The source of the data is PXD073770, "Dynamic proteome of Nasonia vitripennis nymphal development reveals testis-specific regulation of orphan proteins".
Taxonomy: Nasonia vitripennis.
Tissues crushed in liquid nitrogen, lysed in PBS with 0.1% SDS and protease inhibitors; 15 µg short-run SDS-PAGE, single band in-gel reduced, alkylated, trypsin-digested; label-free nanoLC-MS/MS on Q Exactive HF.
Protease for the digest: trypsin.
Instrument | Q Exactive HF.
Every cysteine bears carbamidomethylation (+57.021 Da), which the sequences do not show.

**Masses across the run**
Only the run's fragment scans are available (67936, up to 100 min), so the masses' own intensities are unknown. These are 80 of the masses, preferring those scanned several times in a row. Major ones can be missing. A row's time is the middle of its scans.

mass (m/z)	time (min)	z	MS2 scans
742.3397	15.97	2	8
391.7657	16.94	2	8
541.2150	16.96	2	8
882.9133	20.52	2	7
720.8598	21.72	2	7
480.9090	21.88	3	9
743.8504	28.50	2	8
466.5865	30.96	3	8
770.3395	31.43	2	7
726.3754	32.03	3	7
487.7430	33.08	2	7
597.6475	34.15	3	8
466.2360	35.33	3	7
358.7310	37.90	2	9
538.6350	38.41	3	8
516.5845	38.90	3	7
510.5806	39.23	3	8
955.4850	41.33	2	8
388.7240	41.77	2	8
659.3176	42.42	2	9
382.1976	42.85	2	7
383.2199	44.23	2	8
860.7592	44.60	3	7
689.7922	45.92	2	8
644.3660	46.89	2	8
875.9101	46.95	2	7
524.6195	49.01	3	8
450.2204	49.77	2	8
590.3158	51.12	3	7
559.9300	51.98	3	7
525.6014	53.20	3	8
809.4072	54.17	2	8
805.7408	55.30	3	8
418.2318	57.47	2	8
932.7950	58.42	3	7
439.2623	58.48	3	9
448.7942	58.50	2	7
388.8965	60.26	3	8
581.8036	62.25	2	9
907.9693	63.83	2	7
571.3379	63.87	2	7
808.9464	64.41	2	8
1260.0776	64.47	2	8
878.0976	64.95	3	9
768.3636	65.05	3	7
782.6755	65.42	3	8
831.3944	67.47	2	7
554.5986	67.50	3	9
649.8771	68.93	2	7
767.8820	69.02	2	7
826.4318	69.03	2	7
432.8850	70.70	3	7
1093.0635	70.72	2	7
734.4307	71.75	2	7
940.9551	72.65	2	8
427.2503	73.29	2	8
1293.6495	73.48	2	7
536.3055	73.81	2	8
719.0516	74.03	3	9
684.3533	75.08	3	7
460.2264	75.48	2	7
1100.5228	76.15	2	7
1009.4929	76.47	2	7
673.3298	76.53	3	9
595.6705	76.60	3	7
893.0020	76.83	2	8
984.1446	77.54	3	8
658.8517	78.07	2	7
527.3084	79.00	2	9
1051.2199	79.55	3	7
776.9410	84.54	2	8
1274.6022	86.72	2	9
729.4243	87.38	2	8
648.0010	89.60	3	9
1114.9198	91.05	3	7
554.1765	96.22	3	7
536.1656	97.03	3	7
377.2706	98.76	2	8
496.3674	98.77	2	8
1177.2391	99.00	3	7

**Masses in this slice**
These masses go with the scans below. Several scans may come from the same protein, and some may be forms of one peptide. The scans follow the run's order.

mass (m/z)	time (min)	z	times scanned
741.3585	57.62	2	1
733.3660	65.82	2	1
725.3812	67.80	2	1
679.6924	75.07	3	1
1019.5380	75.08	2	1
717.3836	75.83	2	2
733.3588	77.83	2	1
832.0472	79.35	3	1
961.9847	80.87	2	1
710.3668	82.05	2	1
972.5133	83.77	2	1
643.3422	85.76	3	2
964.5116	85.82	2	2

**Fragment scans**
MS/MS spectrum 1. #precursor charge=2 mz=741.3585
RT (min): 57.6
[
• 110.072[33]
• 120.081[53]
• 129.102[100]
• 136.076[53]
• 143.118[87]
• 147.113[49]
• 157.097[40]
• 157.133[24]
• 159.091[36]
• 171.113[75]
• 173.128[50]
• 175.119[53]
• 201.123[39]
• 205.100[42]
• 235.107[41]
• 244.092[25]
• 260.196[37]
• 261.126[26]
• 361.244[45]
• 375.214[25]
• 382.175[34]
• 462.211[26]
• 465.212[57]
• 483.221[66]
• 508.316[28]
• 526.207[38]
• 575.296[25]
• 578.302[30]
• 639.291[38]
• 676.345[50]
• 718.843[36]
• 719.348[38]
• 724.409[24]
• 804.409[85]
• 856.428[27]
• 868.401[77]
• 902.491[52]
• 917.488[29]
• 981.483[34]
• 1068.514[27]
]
Ranked matches:
1. GLENSLQTLM(ox)M(ox)GR (99%)
Source protein: Chaoptin (A0A7M7GB86)
Ions assigned: 143.118 [a2], 171.113 [b2], 175.119 [y1], 462.211 [y4-CH4SO], 483.221 [b5-H2O], 526.207 [y4], 575.296 [y5-CH4SO], 639.291 [y5], 676.345 [y6-CH4SO], 868.401 [y7], 917.488 [y8-CH4SO], 981.483 [y8], 1068.514 [y9]

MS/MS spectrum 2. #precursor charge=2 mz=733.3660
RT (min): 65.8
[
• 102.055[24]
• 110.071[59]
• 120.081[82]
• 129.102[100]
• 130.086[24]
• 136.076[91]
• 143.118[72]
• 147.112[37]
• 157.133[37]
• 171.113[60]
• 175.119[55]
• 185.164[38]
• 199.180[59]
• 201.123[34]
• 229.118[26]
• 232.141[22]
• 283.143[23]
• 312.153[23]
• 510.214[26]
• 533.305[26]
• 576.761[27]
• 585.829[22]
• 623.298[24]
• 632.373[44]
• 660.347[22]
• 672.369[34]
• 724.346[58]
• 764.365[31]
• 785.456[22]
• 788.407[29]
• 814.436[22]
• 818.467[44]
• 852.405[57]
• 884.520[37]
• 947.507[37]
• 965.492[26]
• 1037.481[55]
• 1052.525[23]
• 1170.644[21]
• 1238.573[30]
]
Relative to scan 1, this peptide measures about 15.99 Da lighter. Shared peaks include that scan's b2 and y1. Moved by the same mass: scan 1's y4 to 510.214, y5 to 623.298, y7 to 852.405, y8 to 965.492, y9 to 1052.525.
Ranked matches:
1. GLENSLQTLM(ox)MGR (55%)
2. GLENSLQTLMM(ox)GR (30%)
Same sequence; the site is what is uncertain.
Source protein: Chaoptin (A0A7M7GB86)
Ions assigned, assuming the first: 102.055 [imm(E)], 143.118 [a2], 171.113 [b2], 175.119 [y1], 232.141 [y2], 510.214 [y4], 623.298 [y5], 660.347 [y6-CH4SO], 724.346 [y6], 788.407 [y7-CH4SO], 852.405 [y7], 965.492 [y8], 1052.525 [y9]
Another precursor seems to contribute: NFHFVHPSADVESVVSGTIR (3+), giving 533.305 [y5], 632.373 [y6], 818.467 [y8], 947.507 [y9]

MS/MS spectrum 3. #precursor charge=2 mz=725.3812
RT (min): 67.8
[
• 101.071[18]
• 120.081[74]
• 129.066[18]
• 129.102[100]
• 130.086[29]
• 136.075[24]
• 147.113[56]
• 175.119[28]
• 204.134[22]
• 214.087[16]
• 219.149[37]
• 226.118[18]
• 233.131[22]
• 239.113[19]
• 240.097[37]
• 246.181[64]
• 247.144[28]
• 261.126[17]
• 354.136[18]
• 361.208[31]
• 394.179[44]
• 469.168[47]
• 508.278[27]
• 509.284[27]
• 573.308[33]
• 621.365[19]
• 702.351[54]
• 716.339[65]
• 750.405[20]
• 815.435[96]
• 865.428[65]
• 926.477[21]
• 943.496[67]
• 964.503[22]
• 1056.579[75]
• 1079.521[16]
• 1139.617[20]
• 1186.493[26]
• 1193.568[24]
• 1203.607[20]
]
Ranked matches:
1. VFM(ox)LQLENNGLR (99%)
Source protein: Chaoptin (A0A7M7GB86)
Ions assigned: 101.071 [imm(Q)], 120.081 [imm(F)], 175.119 [y1], 219.149 [a2], 247.144 [b2], 394.179 [b3], 573.308 [y5], 702.351 [y6], 815.435 [y7], 943.496 [y8], 1056.579 [y9], 1139.617 [y10-CH4SO], 1203.607 [y10]
Another precursor seems to contribute: QQNDVDELFDVK (2+), giving 147.113 [y1], 246.181 [y2], 361.208 [y3], 508.278 [y4], 750.405 [y6], 865.428 [y7], 964.503 [y8], 1079.521 [y9], 1193.568 [y10]

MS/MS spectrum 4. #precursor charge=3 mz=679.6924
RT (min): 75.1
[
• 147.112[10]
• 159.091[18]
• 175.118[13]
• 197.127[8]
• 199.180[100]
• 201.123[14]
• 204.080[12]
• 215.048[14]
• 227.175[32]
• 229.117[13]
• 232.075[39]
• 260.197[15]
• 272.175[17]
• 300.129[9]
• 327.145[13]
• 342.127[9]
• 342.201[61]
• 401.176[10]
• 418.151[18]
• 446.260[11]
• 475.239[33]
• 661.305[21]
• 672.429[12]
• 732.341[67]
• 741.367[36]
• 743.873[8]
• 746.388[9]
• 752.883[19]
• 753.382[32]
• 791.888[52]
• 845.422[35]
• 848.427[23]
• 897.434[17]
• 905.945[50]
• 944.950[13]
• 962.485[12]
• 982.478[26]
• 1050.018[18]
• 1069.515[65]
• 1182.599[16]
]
Ranked matches:
1. LLDLTGNQISHIAADNWR (90%)
Source protein: Chaoptin (A0A7M7GB86)
Ions assigned: 159.091 [imm(W)], 175.118 [y1], 199.180 [a2], 201.123 [int IS], 227.175 [b2], 229.117 [int LD], 300.129 [int GNQ], 342.201 [b3], 401.176 [int TGNQ], 475.239 [y3], 661.305 [y5], 732.341 [y6], 741.367 [y13^2+], 791.888 [y14^2+], 845.422 [y7], 848.427 [y15^2+], 897.434 [y16-NH3^2+], 905.945 [y16^2+], 962.485 [y17^2+], 982.478 [y8], 1069.515 [y9], 1182.599 [y10]

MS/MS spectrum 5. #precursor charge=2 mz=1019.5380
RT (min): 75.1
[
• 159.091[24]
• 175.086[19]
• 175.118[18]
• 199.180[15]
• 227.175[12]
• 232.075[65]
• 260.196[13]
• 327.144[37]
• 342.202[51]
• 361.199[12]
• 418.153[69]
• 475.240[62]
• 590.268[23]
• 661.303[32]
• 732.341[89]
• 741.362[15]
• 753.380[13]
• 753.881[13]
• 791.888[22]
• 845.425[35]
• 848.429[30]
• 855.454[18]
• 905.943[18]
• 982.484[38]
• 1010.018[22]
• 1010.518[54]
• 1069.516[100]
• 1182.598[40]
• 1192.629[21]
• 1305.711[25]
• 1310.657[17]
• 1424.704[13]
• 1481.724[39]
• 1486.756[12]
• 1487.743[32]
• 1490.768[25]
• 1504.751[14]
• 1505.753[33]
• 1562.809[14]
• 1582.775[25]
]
Ranked matches:
1. LLDLTGNQISHIAADNWR isolated at M+1 (99%)
Source protein: Chaoptin (A0A7M7GB86)
Ions assigned: 159.091 [imm(W)], 175.118 [y1], 199.180 [a2], 227.175 [b2], 342.202 [b3], 361.199 [y2], 475.240 [y3], 590.268 [y4], 661.303 [y5], 732.341 [y6], 741.362 [y13^2+], 791.888 [y14^2+], 845.425 [y7], 848.429 [y15^2+], 855.454 [b8], 905.943 [y16^2+], 982.484 [y8], 1010.018 [p-H2O^2+], 1010.518 [p-NH3^2+], 1069.516 [y9], 1182.598 [y10], 1192.629 [b11], 1305.711 [b12], 1310.657 [y11], 1424.704 [y12], 1481.724 [y13], 1562.809 [b15], 1582.775 [y14]

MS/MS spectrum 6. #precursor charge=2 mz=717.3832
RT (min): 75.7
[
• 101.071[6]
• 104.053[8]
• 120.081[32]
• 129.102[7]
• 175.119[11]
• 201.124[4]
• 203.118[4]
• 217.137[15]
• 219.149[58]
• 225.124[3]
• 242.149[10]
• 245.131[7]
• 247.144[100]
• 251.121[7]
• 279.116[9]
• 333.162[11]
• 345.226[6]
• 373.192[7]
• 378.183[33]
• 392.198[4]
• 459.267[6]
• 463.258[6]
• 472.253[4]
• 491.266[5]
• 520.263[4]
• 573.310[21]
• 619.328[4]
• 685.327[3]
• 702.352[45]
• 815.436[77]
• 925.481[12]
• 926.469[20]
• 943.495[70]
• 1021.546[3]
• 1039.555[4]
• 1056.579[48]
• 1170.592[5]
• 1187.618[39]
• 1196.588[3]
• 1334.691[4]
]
Relative to scan 3, the neutral mass is about 16.00 Da lighter. Shared peaks include that scan's b2, y1, y5, y6, y7, y8 and y9. Moved by the same mass: scan 3's b3 to 378.183, y10 to 1187.618.
Ranked matches:
1. VFMLQLENNGLR (99%)
Source protein: Chaoptin (A0A7M7GB86)
Ions assigned: 101.071 [imm(Q)], 104.053 [imm(M)], 120.081 [imm(F)], 175.119 [y1], 217.137 [int ML-CO], 219.149 [a2], 242.149 [int LQ], 245.131 [int ML], 247.144 [b2], 251.121 [int FM-CO], 279.116 [int FM], 345.226 [y3], 373.192 [int MLQ], 378.183 [b3], 392.198 [int FML], 459.267 [y4], 472.253 [y8^2+], 491.266 [b4], 573.310 [y5], 619.328 [b5], 685.327 [y6-NH3], 702.352 [y6], 815.436 [y7], 925.481 [y8-H2O], 926.469 [y8-NH3], 943.495 [y8], 1039.555 [y9-NH3], 1056.579 [y9], 1170.592 [y10-NH3], 1187.618 [y10], 1334.691 [y11]

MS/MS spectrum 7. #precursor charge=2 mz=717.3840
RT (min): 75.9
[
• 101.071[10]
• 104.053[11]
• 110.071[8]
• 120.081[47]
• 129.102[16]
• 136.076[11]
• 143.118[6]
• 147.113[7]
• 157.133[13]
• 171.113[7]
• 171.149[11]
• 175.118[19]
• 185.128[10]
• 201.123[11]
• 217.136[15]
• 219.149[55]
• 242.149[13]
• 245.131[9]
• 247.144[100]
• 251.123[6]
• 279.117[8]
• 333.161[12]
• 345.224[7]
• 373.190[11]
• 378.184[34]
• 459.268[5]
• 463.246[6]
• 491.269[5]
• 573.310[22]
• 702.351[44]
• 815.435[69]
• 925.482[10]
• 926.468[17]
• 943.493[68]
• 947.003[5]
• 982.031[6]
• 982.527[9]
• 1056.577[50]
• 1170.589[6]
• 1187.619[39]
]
Same precursor as scan 6 and at about the same time. Shared peaks include scan 6's y3, y4, y5, y6, y7, y8, y9 and y10.
Ranked matches:
1. VFMLQLENNGLR (99%)
Source protein: Chaoptin (A0A7M7GB86)
Ions assigned: 101.071 [imm(Q)], 104.053 [imm(M)], 120.081 [imm(F)], 143.118 [int GL-CO], 171.113 [int GL], 175.118 [y1], 217.136 [int ML-CO], 219.149 [a2], 242.149 [int LQ], 245.131 [int ML], 247.144 [b2], 279.117 [int FM], 345.224 [y3], 373.190 [int MLQ], 378.184 [b3], 459.268 [y4], 463.246 [y8-H2O^2+], 491.269 [b4], 573.310 [y5], 702.351 [y6], 815.435 [y7], 925.482 [y8-H2O], 926.468 [y8-NH3], 943.493 [y8], 1056.577 [y9], 1170.589 [y10-NH3], 1187.619 [y10]

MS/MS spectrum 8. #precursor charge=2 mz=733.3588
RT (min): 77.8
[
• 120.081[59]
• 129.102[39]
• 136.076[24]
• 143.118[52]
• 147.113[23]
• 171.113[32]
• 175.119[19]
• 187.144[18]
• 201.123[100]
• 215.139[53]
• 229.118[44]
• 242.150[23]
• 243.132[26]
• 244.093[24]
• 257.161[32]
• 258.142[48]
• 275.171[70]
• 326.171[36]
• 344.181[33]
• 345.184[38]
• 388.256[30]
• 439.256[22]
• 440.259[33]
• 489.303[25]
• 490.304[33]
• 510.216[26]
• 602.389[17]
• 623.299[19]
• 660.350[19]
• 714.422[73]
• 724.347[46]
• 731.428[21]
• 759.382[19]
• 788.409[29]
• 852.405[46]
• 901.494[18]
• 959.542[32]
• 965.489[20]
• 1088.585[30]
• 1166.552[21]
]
Ranked matches:
1. GLENSLQTLM(ox)MGR (50%)
2. GLENSLQTLMM(ox)GR (50%)
Same sequence; the site is what is uncertain.
Source protein: Chaoptin (A0A7M7GB86)
Ions assigned, assuming the first: 143.118 [a2], 171.113 [b2], 175.119 [y1], 510.216 [y4], 623.299 [y5], 660.350 [y6-CH4SO], 724.347 [y6], 788.409 [y7-CH4SO], 852.405 [y7], 901.494 [y8-CH4SO], 965.489 [y8]

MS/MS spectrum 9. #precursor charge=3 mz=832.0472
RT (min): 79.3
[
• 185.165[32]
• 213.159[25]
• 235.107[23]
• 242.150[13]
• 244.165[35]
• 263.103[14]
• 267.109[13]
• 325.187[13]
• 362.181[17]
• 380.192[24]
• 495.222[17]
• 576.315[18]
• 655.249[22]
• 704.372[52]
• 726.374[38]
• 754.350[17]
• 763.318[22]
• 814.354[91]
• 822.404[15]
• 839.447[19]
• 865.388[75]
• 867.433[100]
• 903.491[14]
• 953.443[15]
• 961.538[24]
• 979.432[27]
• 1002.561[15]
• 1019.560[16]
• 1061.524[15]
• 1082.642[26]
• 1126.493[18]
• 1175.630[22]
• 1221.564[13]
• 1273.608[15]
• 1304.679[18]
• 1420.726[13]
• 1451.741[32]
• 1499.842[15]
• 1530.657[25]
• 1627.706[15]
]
Ranked matches:
1. HELPVQYPPCFFNPLCTCSK (99%)
Source protein: Chaoptin (A0A7M7GB86)
Ions assigned: 267.109 [b2], 325.187 [int PVQ], 362.181 [b3-H2O], 380.192 [b3], 495.222 [y4], 576.315 [b5], 655.249 [y5], 704.372 [b6], 763.318 [int PPCFFN], 814.354 [y13^2+], 865.388 [y7], 867.433 [b7], 979.432 [y8], 1126.493 [y9], 1221.564 [b10], 1530.657 [y12], 1627.706 [y13]

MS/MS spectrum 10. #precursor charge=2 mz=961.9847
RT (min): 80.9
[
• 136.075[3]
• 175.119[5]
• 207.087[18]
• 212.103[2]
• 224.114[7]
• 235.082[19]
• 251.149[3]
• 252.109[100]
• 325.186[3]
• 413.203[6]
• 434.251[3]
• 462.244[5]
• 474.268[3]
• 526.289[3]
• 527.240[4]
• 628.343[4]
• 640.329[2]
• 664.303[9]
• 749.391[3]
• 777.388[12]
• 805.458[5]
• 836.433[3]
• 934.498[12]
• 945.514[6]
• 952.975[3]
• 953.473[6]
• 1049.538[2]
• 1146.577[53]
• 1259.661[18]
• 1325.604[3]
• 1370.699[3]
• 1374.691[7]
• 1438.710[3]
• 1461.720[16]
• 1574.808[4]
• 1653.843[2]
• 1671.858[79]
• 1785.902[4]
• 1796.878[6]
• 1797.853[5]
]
Ranked matches:
1. HNPLSDIPDEAFLGLER (99%)
Source protein: Chaoptin (A0A7M7GB86)
Ions assigned: 175.119 [y1], 212.103 [int NP], 224.114 [a2], 235.082 [b2-NH3], 252.109 [b2], 325.186 [int NPL], 413.203 [int PLSD], 434.251 [a4], 462.244 [b4], 474.268 [y4], 526.289 [int PLSDI], 664.303 [b6], 749.391 [a7], 777.388 [b7], 805.458 [y7], 836.433 [y15^2+], 934.498 [y8], 952.975 [p-H2O^2+], 953.473 [p-NH3^2+], 1146.577 [y10], 1259.661 [y11], 1374.691 [y12], 1461.720 [y13], 1574.808 [y14], 1653.843 [y15-H2O], 1671.858 [y15], 1785.902 [y16]

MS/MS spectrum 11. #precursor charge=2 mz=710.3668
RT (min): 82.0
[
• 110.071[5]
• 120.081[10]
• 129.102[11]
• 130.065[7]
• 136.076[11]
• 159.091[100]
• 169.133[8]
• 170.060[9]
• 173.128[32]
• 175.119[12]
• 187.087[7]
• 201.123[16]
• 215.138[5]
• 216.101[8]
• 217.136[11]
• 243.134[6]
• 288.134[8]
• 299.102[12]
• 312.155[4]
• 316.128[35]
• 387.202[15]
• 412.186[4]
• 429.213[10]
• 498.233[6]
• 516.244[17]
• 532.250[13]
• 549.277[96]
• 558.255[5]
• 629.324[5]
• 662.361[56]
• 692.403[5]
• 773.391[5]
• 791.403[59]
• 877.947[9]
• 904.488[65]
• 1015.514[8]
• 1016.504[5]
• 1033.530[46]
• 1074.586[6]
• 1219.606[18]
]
Ranked matches:
1. SLWELELPYNR (99%)
Source protein: Chaoptin (A0A7M7GB86)
Ions assigned: 136.076 [imm(Y)], 159.091 [imm(W)], 173.128 [a2], 175.119 [y1], 201.123 [b2], 215.138 [int EL-CO], 243.134 [int EL], 288.134 [int WE-CO], 316.128 [int WE], 387.202 [b3], 429.213 [int LWE], 498.233 [b4-H2O], 516.244 [b4], 532.250 [y4-NH3], 549.277 [y4], 558.255 [int WELE], 629.324 [b5], 662.361 [y5], 773.391 [y6-H2O], 791.403 [y6], 904.488 [y7], 1015.514 [y8-H2O], 1016.504 [y8-NH3], 1033.530 [y8], 1219.606 [y9]

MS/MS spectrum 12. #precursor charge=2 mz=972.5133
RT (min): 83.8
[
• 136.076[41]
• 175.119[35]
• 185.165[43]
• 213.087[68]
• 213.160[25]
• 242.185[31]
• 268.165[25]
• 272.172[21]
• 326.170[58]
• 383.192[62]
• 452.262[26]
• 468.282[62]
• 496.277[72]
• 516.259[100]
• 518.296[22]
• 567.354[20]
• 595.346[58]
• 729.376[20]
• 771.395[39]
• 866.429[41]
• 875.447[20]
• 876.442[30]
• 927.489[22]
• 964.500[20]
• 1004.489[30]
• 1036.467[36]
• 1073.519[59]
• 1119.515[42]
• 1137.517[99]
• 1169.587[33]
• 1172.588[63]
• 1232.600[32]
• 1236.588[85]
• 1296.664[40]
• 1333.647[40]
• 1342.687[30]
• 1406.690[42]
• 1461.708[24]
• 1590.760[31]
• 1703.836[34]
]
Ranked matches:
1. VIPDLGIVTCFNVPM(ox)PR (90%)
Source protein: Chaoptin (A0A7M7GB86)
Ions assigned: 175.119 [y1], 185.165 [a2], 213.087 [int PD], 213.160 [b2], 272.172 [y2], 326.170 [int IPD], 383.192 [int PDLG], 452.262 [y4-CH4SO], 496.277 [int PDLGI], 516.259 [y4], 567.354 [a6], 595.346 [b6], 729.376 [y6], 866.429 [y15^2+], 876.442 [y7], 1036.467 [y8], 1073.519 [y9-CH4SO], 1119.515 [y9-H2O], 1137.517 [y9], 1172.588 [y10-CH4SO], 1236.588 [y10], 1342.687 [y12-CH4SO], 1406.690 [y12]
Another precursor seems to contribute: LKLEQTLDELEDTLER (2+), giving 242.185 [b2], 518.296 [y4], 875.447 [y7], 1004.489 [y8], 1232.600 [y10], 1333.647 [y11], 1461.708 [y12], 1703.836 [y14]

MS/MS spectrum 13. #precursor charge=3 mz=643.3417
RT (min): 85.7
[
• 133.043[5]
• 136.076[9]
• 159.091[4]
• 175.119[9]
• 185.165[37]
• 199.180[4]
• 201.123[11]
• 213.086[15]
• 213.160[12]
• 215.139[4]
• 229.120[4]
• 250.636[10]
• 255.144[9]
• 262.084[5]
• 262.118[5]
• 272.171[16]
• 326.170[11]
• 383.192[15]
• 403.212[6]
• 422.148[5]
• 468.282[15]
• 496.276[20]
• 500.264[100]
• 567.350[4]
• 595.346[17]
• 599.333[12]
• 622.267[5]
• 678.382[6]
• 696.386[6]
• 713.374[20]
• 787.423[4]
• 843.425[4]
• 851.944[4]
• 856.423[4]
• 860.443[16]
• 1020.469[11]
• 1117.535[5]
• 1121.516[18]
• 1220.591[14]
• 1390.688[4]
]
Compared with scan 12, this peptide measures about 16.01 Da lighter. Shared peaks include scan 12's b2, b6, y1 and y2. Shifted by that mass: scan 12's y6 to 713.374, y7 to 860.443, y8 to 1020.469, y9 to 1121.516, y10 to 1220.591.
Ranked matches:
1. VIPDLGIVTCFNVPMPR (99%)
Source protein: Chaoptin (A0A7M7GB86)
Ions assigned: 133.043 [imm(C(cam))], 175.119 [y1], 185.165 [a2], 201.123 [int VT], 213.086 [int PD], 213.160 [b2], 229.120 [int DL], 250.636 [y4^2+], 255.144 [y2-NH3], 262.084 [int TC], 262.118 [int FN], 272.171 [y2], 326.170 [int IPD], 383.192 [int PDLG], 403.212 [y3], 422.148 [int CFN], 496.276 [int PDLGI], 500.264 [y4], 567.350 [a6], 595.346 [b6], 599.333 [y5], 713.374 [y6], 860.443 [y7], 1020.469 [y8], 1121.516 [y9], 1220.591 [y10], 1390.688 [y12]

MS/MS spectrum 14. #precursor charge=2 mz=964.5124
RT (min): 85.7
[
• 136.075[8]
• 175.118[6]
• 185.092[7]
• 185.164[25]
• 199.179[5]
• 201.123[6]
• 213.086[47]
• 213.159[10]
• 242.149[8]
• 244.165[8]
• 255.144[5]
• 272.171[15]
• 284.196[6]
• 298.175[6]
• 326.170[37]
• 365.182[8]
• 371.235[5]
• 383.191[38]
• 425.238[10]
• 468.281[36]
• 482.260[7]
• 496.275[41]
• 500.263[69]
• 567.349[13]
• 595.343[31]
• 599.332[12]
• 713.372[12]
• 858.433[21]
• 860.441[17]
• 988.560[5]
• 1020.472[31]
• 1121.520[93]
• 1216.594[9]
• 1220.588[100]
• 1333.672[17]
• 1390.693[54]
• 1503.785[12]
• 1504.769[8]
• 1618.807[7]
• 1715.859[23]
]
Same neutral mass as scan 13, in a different charge state and at about the same time. Shared peaks include that scan's y4, y5, y6, y7, y8, y9, y10 and y12.
Ranked matches:
1. VIPDLGIVTCFNVPMPR (99%)
Source protein: Chaoptin (A0A7M7GB86)
Ions assigned: 175.118 [y1], 185.092 [int PD-CO], 185.164 [a2], 201.123 [int VT], 213.086 [int PD], 213.159 [b2], 255.144 [y2-NH3], 272.171 [y2], 284.196 [int LGI], 326.170 [int IPD], 383.191 [int PDLG], 425.238 [b4], 496.275 [int PDLGI], 500.263 [y4], 567.349 [a6], 595.343 [b6], 599.332 [y5], 713.372 [y6], 858.433 [y15^2+], 860.441 [y7], 1020.472 [y8], 1121.520 [y9], 1220.588 [y10], 1333.672 [y11], 1390.693 [y12], 1503.785 [y13], 1618.807 [y14], 1715.859 [y15]

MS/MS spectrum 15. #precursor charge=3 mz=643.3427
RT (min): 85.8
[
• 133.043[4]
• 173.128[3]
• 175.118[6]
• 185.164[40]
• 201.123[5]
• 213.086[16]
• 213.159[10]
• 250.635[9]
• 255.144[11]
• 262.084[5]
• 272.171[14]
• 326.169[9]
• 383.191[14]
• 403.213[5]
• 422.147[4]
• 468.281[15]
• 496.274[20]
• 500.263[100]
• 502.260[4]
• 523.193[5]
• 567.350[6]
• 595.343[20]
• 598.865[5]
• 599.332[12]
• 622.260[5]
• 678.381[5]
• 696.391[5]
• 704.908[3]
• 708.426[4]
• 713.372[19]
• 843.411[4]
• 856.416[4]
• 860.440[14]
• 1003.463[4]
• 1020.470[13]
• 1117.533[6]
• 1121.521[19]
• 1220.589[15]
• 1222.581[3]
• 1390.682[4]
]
The same precursor as scan 13 and at about the same time. The peaks in common include that scan's y4^2+, y5, y6, y7, y8, y9, y10 and y12.
Ranked matches:
1. VIPDLGIVTCFNVPMPR (99%)
Source protein: Chaoptin (A0A7M7GB86)
Ions assigned: 133.043 [imm(C(cam))], 173.128 [int VT-CO], 175.118 [y1], 185.164 [a2], 201.123 [int VT], 213.086 [int PD], 213.159 [b2], 250.635 [y4^2+], 255.144 [y2-NH3], 262.084 [int TC], 272.171 [y2], 326.169 [int IPD], 383.191 [int PDLG], 403.213 [y3], 422.147 [int CFN], 496.274 [int PDLGI], 500.263 [y4], 523.193 [int TCFN], 567.350 [a6], 595.343 [b6], 599.332 [y5], 708.426 [b7], 713.372 [y6], 843.411 [y7-NH3], 860.440 [y7], 1020.470 [y8], 1121.521 [y9], 1220.589 [y10], 1390.682 [y12]

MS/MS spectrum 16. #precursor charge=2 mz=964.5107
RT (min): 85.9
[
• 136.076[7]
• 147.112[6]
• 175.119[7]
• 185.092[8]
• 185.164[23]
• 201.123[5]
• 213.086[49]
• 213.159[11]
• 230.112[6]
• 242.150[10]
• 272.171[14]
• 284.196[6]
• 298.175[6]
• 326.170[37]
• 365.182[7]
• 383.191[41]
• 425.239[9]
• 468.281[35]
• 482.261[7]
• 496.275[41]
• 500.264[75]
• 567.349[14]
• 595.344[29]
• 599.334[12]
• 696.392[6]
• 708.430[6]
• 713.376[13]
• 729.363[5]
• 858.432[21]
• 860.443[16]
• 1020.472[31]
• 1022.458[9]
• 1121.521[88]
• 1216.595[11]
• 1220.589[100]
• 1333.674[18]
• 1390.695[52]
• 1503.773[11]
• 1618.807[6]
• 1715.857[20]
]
Same neutral mass as scan 15, at another charge and at about the same time. The peaks in common include that scan's y4, y5, y6, y7, y8, y9, y10 and y12.
Ranked matches:
1. VIPDLGIVTCFNVPMPR (99%)
Source protein: Chaoptin (A0A7M7GB86)
Ions assigned: 175.119 [y1], 185.092 [int PD-CO], 185.164 [a2], 201.123 [int VT], 213.086 [int PD], 213.159 [b2], 272.171 [y2], 284.196 [int LGI], 326.170 [int IPD], 383.191 [int PDLG], 425.239 [b4], 496.275 [int PDLGI], 500.264 [y4], 567.349 [a6], 595.344 [b6], 599.334 [y5], 708.430 [b7], 713.376 [y6], 858.432 [y15^2+], 860.443 [y7], 1020.472 [y8], 1121.521 [y9], 1220.589 [y10], 1333.674 [y11], 1390.695 [y12], 1503.773 [y13], 1618.807 [y14], 1715.857 [y15]

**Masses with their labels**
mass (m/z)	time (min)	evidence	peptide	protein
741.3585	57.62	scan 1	GLENSLQTLM(ox)M(ox)GR	Chaoptin (A0A7M7GB86)
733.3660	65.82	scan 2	GLENSLQTLM(ox)MGR (site uncertain)	Chaoptin (A0A7M7GB86)
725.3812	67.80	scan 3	VFM(ox)LQLENNGLR	Chaoptin (A0A7M7GB86)
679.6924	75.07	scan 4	LLDLTGNQISHIAADNWR	Chaoptin (A0A7M7GB86)
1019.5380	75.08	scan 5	LLDLTGNQISHIAADNWR isolated at M+1	Chaoptin (A0A7M7GB86)
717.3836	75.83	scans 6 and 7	VFMLQLENNGLR	Chaoptin (A0A7M7GB86)
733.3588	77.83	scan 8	GLENSLQTLM(ox)MGR (site uncertain)	Chaoptin (A0A7M7GB86)
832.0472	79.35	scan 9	HELPVQYPPCFFNPLCTCSK	Chaoptin (A0A7M7GB86)
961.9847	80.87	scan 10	HNPLSDIPDEAFLGLER	Chaoptin (A0A7M7GB86)
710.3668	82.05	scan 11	SLWELELPYNR	Chaoptin (A0A7M7GB86)
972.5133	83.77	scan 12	VIPDLGIVTCFNVPM(ox)PR	Chaoptin (A0A7M7GB86)
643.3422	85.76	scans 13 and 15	VIPDLGIVTCFNVPMPR	Chaoptin (A0A7M7GB86)
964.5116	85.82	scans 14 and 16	VIPDLGIVTCFNVPMPR	Chaoptin (A0A7M7GB86)

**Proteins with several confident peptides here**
- Scans 1, 2, 3, 4, 5, 6, 7, 8, 9, 10, 11, 12, 13, 14, 15 and 16: 7 peptides of Chaoptin (A0A7M7GB86). These scans cover residues 30-66, 76-87, 106-133 and 150-180 of its 1295 residues.